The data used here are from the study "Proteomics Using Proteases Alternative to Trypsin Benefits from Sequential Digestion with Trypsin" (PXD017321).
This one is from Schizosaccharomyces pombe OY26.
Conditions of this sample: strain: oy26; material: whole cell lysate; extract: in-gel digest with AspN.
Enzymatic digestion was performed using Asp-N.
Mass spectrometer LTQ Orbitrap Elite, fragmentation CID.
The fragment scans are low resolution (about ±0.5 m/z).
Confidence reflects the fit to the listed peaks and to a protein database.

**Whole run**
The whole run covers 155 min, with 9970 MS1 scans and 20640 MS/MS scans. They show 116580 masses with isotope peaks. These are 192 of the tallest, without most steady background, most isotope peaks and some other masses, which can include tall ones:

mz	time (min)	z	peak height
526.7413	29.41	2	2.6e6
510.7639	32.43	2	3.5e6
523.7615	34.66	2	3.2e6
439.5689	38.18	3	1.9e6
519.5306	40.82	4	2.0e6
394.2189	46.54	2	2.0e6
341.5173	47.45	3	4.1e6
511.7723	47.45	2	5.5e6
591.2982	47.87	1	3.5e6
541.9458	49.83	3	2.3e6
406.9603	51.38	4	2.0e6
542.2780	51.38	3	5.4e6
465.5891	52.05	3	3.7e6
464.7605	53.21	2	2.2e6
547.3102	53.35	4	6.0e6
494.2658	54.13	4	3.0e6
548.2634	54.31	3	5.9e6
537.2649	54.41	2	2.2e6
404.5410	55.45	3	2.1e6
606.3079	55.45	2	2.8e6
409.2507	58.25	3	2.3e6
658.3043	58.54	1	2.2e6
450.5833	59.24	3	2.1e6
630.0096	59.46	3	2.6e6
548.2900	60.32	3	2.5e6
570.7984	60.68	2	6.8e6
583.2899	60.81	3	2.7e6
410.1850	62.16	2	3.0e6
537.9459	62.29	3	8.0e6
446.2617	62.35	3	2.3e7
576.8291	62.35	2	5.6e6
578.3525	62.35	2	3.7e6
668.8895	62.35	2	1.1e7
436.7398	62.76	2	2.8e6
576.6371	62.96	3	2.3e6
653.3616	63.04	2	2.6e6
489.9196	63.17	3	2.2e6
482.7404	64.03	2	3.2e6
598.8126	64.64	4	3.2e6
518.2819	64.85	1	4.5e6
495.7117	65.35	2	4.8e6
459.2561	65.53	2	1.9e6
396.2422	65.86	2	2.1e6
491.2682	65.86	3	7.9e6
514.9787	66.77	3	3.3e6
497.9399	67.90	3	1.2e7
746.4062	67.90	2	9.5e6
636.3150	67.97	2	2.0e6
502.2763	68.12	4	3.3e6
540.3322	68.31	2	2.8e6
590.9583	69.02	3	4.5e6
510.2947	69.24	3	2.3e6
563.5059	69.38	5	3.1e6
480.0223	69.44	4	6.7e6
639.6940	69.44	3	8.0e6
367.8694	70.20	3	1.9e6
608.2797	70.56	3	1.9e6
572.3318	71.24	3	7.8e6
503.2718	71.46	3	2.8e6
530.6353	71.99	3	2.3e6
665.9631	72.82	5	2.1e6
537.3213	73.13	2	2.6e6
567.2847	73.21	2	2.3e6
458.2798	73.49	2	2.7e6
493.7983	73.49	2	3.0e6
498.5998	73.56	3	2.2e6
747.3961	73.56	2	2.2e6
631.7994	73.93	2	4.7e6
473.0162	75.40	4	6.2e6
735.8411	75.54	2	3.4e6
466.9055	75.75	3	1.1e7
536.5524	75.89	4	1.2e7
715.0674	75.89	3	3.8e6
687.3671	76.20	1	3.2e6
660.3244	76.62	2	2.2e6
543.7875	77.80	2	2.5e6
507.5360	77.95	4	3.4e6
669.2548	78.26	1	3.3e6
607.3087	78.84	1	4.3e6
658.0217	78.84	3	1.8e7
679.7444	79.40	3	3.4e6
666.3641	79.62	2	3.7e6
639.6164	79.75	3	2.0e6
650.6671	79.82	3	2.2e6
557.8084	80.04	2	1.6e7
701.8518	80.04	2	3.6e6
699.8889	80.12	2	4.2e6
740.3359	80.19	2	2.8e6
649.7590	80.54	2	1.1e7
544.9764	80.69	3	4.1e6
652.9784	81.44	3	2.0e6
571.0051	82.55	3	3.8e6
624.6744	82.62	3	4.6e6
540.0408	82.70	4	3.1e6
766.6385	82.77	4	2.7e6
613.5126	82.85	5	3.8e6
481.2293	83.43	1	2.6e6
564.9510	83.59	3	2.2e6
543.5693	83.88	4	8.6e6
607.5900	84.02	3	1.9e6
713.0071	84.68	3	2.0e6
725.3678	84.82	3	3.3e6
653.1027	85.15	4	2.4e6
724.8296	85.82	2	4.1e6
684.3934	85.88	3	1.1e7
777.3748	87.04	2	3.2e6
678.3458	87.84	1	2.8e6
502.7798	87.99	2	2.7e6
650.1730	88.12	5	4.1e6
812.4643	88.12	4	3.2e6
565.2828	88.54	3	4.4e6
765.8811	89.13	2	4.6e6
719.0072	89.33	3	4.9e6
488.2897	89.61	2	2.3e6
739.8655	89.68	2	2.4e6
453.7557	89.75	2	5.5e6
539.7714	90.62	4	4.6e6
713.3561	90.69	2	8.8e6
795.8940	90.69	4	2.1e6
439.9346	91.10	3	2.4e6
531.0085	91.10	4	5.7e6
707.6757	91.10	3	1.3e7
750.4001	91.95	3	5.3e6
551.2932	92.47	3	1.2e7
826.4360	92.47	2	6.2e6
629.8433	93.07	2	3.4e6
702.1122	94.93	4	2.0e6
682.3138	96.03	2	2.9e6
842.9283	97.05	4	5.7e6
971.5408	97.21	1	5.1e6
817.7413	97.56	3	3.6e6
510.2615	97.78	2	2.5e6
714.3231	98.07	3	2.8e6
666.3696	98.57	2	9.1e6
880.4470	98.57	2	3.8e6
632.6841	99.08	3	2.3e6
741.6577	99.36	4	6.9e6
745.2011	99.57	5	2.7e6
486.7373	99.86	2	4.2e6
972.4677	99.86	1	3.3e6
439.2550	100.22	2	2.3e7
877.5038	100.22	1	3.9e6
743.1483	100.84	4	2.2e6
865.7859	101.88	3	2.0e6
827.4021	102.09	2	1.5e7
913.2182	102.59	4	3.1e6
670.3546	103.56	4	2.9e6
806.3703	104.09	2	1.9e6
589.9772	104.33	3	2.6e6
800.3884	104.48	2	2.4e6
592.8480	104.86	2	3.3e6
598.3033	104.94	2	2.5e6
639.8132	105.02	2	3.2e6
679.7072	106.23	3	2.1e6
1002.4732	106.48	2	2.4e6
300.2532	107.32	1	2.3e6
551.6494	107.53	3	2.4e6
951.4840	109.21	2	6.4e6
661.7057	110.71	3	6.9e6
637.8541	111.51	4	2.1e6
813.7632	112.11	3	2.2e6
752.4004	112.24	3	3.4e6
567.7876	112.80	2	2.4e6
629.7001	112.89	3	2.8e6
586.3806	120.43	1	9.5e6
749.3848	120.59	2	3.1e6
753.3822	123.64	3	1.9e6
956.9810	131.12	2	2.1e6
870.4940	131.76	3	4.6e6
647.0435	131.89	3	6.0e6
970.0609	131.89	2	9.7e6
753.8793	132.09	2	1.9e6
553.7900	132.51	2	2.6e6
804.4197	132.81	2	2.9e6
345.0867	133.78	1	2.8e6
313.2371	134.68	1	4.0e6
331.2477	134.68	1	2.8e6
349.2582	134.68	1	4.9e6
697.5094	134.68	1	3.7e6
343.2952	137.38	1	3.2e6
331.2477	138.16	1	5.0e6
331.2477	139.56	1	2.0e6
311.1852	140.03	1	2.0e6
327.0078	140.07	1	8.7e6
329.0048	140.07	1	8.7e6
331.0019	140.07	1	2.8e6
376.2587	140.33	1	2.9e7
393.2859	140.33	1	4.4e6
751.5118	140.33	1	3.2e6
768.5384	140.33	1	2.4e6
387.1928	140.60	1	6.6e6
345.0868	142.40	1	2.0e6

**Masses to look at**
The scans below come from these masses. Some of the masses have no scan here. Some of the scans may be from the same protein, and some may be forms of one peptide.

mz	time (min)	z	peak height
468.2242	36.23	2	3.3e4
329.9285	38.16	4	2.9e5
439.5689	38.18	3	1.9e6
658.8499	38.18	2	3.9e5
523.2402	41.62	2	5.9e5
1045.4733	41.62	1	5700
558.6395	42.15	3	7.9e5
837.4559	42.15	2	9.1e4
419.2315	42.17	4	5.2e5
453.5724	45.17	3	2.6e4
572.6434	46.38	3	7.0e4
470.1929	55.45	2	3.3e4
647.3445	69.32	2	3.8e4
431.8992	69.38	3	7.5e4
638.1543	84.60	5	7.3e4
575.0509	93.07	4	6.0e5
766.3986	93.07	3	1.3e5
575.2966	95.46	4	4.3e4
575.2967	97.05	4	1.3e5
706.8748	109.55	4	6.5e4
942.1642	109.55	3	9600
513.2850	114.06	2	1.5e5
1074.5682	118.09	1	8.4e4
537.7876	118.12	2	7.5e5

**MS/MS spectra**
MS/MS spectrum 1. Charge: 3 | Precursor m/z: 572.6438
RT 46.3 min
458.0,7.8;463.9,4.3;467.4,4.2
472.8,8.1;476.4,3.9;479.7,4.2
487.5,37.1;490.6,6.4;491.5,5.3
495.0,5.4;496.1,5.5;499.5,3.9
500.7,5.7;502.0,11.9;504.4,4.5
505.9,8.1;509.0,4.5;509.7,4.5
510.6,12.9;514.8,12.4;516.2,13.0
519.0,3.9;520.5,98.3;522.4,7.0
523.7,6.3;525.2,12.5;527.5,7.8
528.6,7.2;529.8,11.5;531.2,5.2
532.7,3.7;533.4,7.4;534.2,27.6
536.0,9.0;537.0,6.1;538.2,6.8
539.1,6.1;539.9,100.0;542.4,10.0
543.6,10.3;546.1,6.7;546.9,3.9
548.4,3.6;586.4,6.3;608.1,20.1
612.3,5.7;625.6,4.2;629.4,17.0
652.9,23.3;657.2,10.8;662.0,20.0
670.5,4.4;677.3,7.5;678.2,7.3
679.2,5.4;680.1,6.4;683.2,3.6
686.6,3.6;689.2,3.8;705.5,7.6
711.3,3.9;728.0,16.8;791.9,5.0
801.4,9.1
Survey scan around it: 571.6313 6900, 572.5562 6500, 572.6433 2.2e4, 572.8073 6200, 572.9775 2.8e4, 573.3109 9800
Matched peaks: no ion series assigned
Best hit: unknown

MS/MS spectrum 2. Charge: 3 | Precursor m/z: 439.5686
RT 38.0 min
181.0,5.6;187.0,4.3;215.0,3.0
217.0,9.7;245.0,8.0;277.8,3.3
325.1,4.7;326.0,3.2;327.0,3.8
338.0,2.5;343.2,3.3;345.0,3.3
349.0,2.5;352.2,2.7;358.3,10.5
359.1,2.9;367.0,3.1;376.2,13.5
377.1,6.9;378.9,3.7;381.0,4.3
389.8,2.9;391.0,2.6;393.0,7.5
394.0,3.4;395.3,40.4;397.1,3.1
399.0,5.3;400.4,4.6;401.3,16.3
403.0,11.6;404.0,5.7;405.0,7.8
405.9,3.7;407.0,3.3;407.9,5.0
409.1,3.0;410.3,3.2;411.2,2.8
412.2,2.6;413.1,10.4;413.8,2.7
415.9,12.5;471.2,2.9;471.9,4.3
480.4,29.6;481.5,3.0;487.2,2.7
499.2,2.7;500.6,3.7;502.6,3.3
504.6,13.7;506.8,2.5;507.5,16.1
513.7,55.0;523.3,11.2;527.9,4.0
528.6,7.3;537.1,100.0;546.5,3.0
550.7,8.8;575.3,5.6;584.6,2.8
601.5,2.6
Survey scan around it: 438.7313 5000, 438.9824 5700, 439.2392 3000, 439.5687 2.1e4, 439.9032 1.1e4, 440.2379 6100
Matched peaks: {"a2": 217.0, "b2": 245.0, "y3": 376.2, "y10^3+": 401.3, "y7^2+": 415.9, "y8^2+": 480.4, "y9^2+": 537.1, "y5": 575.3}
Best hit: DELERVAKSNR
Confidence: very strong

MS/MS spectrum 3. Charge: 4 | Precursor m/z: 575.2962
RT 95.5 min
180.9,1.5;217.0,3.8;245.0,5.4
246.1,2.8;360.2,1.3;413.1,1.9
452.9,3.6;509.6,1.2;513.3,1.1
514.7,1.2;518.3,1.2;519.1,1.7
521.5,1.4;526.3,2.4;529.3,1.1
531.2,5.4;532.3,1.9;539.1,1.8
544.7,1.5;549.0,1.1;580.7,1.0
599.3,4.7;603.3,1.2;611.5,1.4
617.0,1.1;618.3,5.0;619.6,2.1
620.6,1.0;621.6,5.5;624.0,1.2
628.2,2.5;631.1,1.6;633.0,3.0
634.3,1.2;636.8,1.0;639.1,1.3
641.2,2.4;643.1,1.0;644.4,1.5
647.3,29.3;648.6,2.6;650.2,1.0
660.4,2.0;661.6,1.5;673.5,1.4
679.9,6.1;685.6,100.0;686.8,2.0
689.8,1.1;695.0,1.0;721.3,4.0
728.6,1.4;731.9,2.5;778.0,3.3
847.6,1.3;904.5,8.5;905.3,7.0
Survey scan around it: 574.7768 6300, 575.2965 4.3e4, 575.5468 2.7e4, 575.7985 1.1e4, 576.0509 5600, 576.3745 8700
Matched peaks: {"a2": 217.0, "b2": 245.0, "y8^2+": 452.9, "y9^2+": 526.3, "y5": 531.2, "y5 M+1": 532.3, "y16^3+": 628.2, "y11^2+ or y17^3+": 647.3, "y18^3+": 685.6, "y8": 904.5}
Best hit: DEN[Deamidated]GSIKLFNKFPFEGVEVK
Confidence: strong

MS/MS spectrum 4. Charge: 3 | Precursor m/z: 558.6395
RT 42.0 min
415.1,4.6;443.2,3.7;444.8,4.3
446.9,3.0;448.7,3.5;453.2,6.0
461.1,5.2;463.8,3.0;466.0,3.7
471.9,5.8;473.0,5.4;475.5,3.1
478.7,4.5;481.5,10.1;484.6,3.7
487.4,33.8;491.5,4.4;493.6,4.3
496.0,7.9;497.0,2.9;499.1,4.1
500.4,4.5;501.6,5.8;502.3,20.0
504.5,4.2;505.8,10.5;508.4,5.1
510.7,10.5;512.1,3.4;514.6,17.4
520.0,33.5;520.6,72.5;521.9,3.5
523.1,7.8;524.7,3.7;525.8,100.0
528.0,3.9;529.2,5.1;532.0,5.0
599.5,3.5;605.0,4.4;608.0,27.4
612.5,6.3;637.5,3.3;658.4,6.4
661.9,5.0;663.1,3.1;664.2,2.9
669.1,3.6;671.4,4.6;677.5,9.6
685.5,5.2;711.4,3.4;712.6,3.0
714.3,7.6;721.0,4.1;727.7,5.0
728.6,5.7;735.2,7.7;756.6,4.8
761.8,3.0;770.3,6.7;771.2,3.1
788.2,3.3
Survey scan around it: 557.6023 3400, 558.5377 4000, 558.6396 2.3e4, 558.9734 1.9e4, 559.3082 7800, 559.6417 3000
Matched peaks: {"b15^3+": 520.0, "y15^3+": 520.6, "y12^2+": 608.0}
Best hit: DSTRIGSAGTVRRQAV
Confidence: strong

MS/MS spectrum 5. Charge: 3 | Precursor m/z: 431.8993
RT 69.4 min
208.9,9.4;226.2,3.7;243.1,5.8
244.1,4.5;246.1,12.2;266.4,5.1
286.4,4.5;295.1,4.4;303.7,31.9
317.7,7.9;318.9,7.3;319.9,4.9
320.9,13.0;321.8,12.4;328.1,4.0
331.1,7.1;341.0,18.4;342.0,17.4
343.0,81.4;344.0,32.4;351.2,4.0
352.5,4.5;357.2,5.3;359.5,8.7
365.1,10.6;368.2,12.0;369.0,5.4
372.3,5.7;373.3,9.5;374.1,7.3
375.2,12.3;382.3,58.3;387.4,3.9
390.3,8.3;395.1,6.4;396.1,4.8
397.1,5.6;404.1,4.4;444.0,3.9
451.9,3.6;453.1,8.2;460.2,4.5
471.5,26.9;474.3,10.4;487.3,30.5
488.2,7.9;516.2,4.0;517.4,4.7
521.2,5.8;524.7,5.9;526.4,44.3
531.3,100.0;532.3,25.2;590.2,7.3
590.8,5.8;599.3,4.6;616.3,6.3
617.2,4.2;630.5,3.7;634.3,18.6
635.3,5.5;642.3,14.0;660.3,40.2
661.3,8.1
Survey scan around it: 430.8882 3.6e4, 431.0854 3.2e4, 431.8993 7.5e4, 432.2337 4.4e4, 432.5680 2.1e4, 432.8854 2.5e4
Compared with scan 3, the neutral mass is about 1004.48 Da lighter. Shared peaks include scan 3's y5, y8^2+ and y9^2+.
Matched peaks: {"b2": 243.1, "y2": 246.1, "y3-H2O": 357.2, "y3": 375.2, "b6^2+": 382.3, "b3": 390.3, "y8^2+": 453.1, "b8^2+": 460.2, "y4": 474.3, "b4": 487.3, "b4 M+1": 488.2, "y9^2+": 526.4, "y5": 531.3, "y5 M+1": 532.3, "b5": 634.3, "b5 M+1": 635.3, "y6": 660.3, "y6 M+1": 661.3}
Best hit: NKFPFEGVEVK
Confidence: very strong

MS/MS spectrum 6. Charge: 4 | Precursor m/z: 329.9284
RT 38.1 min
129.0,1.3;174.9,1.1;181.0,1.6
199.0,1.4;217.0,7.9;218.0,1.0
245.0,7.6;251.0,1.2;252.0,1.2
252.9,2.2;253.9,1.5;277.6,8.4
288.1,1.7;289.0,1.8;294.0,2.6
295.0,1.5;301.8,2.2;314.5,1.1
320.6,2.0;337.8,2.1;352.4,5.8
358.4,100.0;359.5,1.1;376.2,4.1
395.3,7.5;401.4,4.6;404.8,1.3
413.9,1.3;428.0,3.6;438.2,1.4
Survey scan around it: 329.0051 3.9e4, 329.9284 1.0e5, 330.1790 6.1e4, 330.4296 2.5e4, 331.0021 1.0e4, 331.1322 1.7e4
Matched peaks: {"a2": 217.0, "b2": 245.0, "y7^3+": 277.6, "y9^3+ or b3": 358.4, "y3": 376.2}
Best hit: DELERVAKSNR
Confidence: very strong

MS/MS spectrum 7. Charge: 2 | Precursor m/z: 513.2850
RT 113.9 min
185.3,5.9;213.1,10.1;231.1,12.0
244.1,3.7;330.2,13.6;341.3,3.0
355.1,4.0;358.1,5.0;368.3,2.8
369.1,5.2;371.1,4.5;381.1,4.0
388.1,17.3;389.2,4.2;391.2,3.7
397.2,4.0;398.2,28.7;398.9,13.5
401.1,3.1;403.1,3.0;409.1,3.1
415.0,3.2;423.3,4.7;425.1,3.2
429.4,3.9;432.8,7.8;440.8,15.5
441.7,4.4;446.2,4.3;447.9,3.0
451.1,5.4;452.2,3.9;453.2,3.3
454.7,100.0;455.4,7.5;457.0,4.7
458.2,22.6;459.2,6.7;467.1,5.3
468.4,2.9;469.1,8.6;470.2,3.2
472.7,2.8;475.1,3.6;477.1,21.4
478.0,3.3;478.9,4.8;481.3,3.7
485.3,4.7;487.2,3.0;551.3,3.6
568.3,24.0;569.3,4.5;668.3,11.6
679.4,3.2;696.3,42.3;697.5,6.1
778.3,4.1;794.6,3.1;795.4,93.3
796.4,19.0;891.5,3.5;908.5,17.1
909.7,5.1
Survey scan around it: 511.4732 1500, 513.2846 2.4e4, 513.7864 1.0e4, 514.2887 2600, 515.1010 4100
Matched peaks: {"y2-H2O": 213.1, "y2": 231.1, "b2": 244.1, "y3": 330.2, "b3": 358.1, "y4": 458.2, "y4 M+1": 459.2, "b5-NH3": 551.3, "b5": 568.3, "b5 M+1": 569.3, "y6": 668.3, "b6": 696.3, "b6 M+1": 697.5, "b7-NH3": 778.3, "b7": 795.4, "b7 M+1": 796.4, "b8-NH3": 891.5, "b8": 908.5}
Best hit: DQNPLQVLV
Confidence: very strong

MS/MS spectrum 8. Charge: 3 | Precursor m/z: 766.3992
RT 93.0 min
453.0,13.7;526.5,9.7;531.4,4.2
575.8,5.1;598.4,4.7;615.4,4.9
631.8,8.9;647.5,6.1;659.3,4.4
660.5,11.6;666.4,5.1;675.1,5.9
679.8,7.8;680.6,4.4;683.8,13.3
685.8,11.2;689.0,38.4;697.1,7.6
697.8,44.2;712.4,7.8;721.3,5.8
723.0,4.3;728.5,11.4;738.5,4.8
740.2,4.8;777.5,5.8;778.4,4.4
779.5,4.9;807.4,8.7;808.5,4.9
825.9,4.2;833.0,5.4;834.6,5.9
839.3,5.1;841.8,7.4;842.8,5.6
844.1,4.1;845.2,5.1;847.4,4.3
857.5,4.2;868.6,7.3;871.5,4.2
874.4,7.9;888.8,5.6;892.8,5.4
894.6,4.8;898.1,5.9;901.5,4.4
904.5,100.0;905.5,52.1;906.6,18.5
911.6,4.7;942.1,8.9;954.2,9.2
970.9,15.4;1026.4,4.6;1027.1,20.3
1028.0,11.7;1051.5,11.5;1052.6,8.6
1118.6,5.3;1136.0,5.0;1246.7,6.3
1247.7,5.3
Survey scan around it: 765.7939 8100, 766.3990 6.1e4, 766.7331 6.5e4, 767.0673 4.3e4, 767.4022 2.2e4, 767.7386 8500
Against scan 3, this peptide measures about 0.98 Da lighter. The peaks in common include that scan's y5, y8, y8^2+ and y9^2+.
Matched peaks: {"y8^2+": 453.0, "y9^2+": 526.5, "y5": 531.4, "y6": 660.5, "b12^2+": 697.8, "y19^3+": 728.5, "y13^2+": 777.5, "y7": 807.4, "y7 M+1": 808.5, "b8": 857.5, "y15^2+": 898.1, "y8": 904.5, "y8 M+1": 905.5, "y9": 1051.5, "y9 M+1": 1052.6, "b10": 1118.6, "b11": 1246.7, "b11 M+1": 1247.7}
Best hit: DENGSIKLFNKFPFEGVEVK
Confidence: very strong

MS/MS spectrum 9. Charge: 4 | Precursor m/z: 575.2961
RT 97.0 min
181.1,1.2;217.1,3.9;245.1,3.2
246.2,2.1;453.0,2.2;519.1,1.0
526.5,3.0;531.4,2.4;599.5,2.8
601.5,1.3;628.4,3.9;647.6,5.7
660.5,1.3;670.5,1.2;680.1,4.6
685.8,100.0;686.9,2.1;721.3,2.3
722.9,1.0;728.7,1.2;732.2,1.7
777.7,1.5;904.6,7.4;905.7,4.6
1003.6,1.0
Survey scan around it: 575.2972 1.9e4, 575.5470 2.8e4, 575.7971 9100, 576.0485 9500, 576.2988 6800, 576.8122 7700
The same precursor as scan 3, but 2 min later. Recurring here: scan 3's b2, y5, y8, y8^2+, y9^2+, y16^3+ and y18^3+.
Matched peaks: {"a2": 217.1, "b2": 245.1, "y8^2+": 453.0, "y9^2+": 526.5, "y5": 531.4, "y16^3+": 628.4, "y11^2+": 647.6, "y18^3+": 685.8, "y12^2+": 721.3, "y8": 904.6, "y8 M+1": 905.7}
Best hit: DEN[Deamidated]GSIKLFNKFPFEGVEVK
Confidence: weak
Competing matches: DENGSIKLFN[Deamidated]KFPFEGVEVK [very weak]
The doubt is over which residue is modified.

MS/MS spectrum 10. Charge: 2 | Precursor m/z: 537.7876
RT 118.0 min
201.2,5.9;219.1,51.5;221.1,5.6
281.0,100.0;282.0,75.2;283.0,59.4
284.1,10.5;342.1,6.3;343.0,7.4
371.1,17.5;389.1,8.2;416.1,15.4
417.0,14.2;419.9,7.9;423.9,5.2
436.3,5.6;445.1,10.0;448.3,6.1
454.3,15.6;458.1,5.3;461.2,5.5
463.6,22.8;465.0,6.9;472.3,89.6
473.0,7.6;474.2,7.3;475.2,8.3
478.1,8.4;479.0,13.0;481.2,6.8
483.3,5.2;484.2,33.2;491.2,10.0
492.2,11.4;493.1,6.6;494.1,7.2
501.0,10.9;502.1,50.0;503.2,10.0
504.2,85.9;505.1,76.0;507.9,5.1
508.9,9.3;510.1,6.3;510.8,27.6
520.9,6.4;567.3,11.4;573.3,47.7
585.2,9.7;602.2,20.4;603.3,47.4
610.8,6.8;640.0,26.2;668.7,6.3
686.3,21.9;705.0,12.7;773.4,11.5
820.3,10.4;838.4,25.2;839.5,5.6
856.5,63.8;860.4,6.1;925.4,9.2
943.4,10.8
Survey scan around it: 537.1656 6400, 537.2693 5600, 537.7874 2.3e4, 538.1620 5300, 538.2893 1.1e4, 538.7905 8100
Matched peaks: {"y2-H2O": 201.2, "y2": 219.1, "b4-H2O": 371.1, "b4": 389.1, "y5-H2O": 454.3, "y5": 472.3, "b5-H2O": 484.2, "b5": 502.1, "b5 M+1": 503.2, "y6": 573.3, "b6": 603.3, "y7": 686.3, "y8": 773.4, "b9-H2O": 838.4, "b9-H2O M+1": 839.5, "b9": 856.5, "y9": 860.4, "b10-H2O": 925.4, "b10": 943.4}
Best hit: [Acetyl]-ATSSLTPGVSL
Confidence: very strong

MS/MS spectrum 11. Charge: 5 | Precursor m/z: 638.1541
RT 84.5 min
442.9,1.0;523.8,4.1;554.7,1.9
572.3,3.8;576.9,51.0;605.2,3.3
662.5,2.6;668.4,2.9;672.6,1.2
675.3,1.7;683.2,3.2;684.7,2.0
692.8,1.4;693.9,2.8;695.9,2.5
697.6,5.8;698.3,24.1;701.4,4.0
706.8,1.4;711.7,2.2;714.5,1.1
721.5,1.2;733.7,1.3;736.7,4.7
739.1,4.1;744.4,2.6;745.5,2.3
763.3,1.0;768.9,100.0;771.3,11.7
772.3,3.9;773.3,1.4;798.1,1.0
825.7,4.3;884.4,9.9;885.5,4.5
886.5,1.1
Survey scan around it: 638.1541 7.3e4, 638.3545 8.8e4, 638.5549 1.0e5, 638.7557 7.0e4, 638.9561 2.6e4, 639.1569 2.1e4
Matched peaks: no ion series assigned
Best hit: none found

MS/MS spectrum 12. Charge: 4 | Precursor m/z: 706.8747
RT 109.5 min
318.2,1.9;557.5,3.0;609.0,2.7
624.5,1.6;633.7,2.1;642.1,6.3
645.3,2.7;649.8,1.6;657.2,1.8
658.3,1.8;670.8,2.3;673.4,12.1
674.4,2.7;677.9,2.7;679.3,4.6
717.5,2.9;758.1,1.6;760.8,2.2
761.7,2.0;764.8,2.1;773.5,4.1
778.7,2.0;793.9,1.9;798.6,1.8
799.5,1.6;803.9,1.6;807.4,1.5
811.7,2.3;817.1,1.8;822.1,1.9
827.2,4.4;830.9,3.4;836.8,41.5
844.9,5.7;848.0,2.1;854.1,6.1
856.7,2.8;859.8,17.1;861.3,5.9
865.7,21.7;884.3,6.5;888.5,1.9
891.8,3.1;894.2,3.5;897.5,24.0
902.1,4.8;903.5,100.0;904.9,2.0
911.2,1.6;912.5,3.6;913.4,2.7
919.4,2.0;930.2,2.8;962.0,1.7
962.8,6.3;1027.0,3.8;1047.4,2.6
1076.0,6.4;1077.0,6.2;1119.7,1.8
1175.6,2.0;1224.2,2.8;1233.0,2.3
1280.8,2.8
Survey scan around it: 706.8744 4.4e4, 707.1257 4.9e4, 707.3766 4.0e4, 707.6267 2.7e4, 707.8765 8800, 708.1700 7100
Matched peaks: {"y7": 773.5, "b22^3+": 836.8, "y15^2+": 854.1, "b23-H2O^3+ or b23-NH3^3+": 859.8, "b23^3+": 865.7, "b24-H2O^3+ or b24-NH3^3+": 897.5, "b24^3+ or b16-H2O^2+": 903.5, "b16^2+": 912.5, "b19^2+": 1076.0}
Best hit: DENGSIKLFNKFPFEGVEVKDISLV
Confidence: very strong

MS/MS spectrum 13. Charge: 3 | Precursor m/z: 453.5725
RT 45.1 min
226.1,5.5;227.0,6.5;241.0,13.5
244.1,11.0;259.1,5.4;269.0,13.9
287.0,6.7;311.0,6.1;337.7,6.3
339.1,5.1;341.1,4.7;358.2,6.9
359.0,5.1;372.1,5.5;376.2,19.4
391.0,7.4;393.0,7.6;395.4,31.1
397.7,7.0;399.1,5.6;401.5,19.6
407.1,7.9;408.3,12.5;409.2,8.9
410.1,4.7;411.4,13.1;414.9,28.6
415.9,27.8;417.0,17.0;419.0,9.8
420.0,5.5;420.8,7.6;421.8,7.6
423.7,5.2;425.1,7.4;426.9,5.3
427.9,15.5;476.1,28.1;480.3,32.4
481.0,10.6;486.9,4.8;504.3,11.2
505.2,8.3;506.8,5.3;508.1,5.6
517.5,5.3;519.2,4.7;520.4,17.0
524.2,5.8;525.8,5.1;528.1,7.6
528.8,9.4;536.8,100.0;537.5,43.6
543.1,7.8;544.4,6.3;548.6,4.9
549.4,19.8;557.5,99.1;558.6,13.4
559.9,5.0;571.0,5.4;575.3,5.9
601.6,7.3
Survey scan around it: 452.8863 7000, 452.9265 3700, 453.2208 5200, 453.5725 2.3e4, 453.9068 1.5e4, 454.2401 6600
Relative to scan 2, the neutral mass is about 42.01 Da heavier. Recurring here: that scan's y3, y5, y8^2+, y9^2+ and y10^3+. Moved by the same mass: scan 2's b2 to 287.0.
Matched peaks: {"b2-H2O": 269.0, "b2": 287.0, "y3": 376.2, "y10^3+": 401.5, "y8^2+": 480.3, "y4": 504.3, "y9^2+": 536.8, "y5": 575.3}
Best hit: [Acetyl]-DELERVAKSNR
Confidence: moderate

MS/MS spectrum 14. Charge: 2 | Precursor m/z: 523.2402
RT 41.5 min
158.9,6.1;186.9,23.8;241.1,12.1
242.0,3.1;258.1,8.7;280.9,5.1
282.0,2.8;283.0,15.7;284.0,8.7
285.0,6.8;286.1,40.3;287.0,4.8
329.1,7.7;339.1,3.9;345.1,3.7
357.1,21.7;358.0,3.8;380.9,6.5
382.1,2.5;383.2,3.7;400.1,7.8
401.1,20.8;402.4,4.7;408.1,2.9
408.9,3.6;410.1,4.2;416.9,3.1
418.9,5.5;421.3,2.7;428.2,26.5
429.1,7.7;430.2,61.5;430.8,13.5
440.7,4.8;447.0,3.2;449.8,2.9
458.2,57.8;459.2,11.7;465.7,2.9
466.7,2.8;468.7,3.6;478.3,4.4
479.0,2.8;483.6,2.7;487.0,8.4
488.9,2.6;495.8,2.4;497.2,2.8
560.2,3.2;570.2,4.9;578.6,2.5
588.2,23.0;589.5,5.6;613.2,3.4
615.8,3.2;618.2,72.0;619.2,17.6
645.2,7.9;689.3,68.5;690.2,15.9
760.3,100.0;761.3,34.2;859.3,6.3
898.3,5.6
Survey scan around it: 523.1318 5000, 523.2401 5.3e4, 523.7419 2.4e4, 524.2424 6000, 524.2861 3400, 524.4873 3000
Matched peaks: {"a2": 158.9, "b2": 186.9, "a3": 258.1, "b3": 286.1, "a4": 329.1, "b4-H2O": 339.1, "y6^2+": 345.1, "b4": 357.1, "b4 M+1": 358.0, "y3-H2O": 383.2, "y3": 401.1, "b5-H2O": 410.1, "b5": 428.2, "b5 M+1": 429.1, "y8^2+": 430.2, "y4": 458.2, "y4 M+1": 459.2, "y9^2+": 465.7, "a6": 560.2, "b6-H2O": 570.2, "b6": 588.2, "y5": 618.2, "y5 M+1": 619.2, "b7": 645.2, "y6": 689.3, "y6 M+1": 690.2, "y7": 760.3, "y7 M+1": 761.3, "y8": 859.3, "b9": 898.3}
Best hit: DAVAAC[Carbamidomethyl]GPRE
Confidence: very strong

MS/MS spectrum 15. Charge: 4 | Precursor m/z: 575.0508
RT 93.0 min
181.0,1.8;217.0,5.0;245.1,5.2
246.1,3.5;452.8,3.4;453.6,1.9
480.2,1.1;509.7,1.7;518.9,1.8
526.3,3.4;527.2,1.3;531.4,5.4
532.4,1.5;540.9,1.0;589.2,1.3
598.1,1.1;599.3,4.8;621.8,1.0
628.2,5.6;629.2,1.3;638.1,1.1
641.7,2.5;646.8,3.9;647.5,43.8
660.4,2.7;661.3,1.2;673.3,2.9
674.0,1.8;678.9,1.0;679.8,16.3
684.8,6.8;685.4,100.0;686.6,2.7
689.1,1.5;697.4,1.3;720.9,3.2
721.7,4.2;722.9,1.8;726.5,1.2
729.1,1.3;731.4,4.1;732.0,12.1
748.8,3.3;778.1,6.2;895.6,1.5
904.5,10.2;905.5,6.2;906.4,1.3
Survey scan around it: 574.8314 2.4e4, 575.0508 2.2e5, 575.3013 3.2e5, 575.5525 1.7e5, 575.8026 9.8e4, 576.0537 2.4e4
The same neutral mass as scan 8, in a different charge state and at about the same time. Recurring here: that scan's y5, y6, y8, y8^2+ and y9^2+.
Matched peaks: {"a2": 217.0, "b2": 245.1, "y8^2+": 452.8, "y9^2+": 526.3, "y5": 531.4, "y5 M+1": 532.4, "y11^2+": 647.5, "y6": 660.4, "y6 M+1": 661.3, "y18^3+": 685.4, "y12^2+": 720.9, "y8": 904.5, "y8 M+1": 905.5}
Best hit: DENGSIKLFNKFPFEGVEVK
Confidence: very strong

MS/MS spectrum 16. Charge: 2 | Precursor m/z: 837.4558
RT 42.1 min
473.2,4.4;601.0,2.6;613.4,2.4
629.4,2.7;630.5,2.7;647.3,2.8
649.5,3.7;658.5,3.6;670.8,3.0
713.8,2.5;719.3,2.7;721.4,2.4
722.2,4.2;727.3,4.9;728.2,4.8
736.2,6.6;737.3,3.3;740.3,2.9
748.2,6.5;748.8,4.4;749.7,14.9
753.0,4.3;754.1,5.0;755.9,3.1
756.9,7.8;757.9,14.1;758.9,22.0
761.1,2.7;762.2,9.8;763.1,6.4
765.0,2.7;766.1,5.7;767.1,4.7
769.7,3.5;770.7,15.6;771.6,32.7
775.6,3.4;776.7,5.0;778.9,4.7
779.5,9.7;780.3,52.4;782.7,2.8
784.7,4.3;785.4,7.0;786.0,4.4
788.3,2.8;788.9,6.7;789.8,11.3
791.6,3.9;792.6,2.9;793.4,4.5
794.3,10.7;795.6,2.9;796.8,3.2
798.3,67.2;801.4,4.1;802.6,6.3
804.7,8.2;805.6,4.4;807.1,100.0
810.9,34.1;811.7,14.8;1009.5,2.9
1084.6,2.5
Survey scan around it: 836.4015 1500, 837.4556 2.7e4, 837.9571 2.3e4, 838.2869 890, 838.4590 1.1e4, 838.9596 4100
Matched peaks: {"y4": 473.2, "b6-NH3": 613.4, "y5": 629.4, "y15^2+": 780.3, "b8": 788.3, "y11-NH3": 1084.6}
Best hit: DSTRIGSAGTVRRQAV
Confidence: very strong

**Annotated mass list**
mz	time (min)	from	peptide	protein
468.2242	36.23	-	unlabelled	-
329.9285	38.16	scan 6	DELERVAKSNR	rps5 (or a close relative)
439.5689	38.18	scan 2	DELERVAKSNR	rps5 (or a close relative)
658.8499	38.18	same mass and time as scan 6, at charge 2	DELERVAKSNR	rps5 (or a close relative)
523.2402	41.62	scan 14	DAVAAC[Carbamidomethyl]GPRE	rps5 (or a close relative)
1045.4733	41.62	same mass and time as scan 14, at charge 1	DAVAAC[Carbamidomethyl]GPRE	rps5 (or a close relative)
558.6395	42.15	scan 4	DSTRIGSAGTVRRQAV	rps5 (or a close relative)
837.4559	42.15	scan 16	DSTRIGSAGTVRRQAV	rps5 (or a close relative)
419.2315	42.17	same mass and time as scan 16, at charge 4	DSTRIGSAGTVRRQAV	rps5 (or a close relative)
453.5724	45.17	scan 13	[Acetyl]-DELERVAKSNR (uncertain)	rps5 (or a close relative), if the peptide is right
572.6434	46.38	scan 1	unlabelled	-
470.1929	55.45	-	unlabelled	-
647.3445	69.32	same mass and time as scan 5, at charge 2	NKFPFEGVEVK	rps5 (or a close relative)
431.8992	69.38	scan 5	NKFPFEGVEVK	rps5 (or a close relative)
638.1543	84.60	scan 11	unlabelled	-
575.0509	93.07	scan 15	DENGSIKLFNKFPFEGVEVK	rps5
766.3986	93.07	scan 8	DENGSIKLFNKFPFEGVEVK	rps5
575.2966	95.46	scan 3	DEN[Deamidated]GSIKLFNKFPFEGVEVK	rps5
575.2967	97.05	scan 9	DEN[Deamidated]GSIKLFNKFPFEGVEVK (site uncertain)	rps5
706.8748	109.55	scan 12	DENGSIKLFNKFPFEGVEVKDISLV	rps5
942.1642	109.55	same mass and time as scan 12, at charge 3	DENGSIKLFNKFPFEGVEVKDISLV	rps5
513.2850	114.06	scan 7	DQNPLQVLV	rps5 (or a close relative)
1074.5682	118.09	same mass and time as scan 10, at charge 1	[Acetyl]-ATSSLTPGVSL	rps5
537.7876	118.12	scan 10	[Acetyl]-ATSSLTPGVSL	rps5

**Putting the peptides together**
- Scans 2, 3, 4, 5, 6, 7, 8, 9, 10, 12, 14, 15 and 16: 8 peptides of Small ribosomal subunit protein uS7A (rps5, O14277). These scans cover residues 2-37, 104-138 and 193-203 of its 203 residues. 5 of the peptides could also come from a close relative. Scan 13 may belong here too.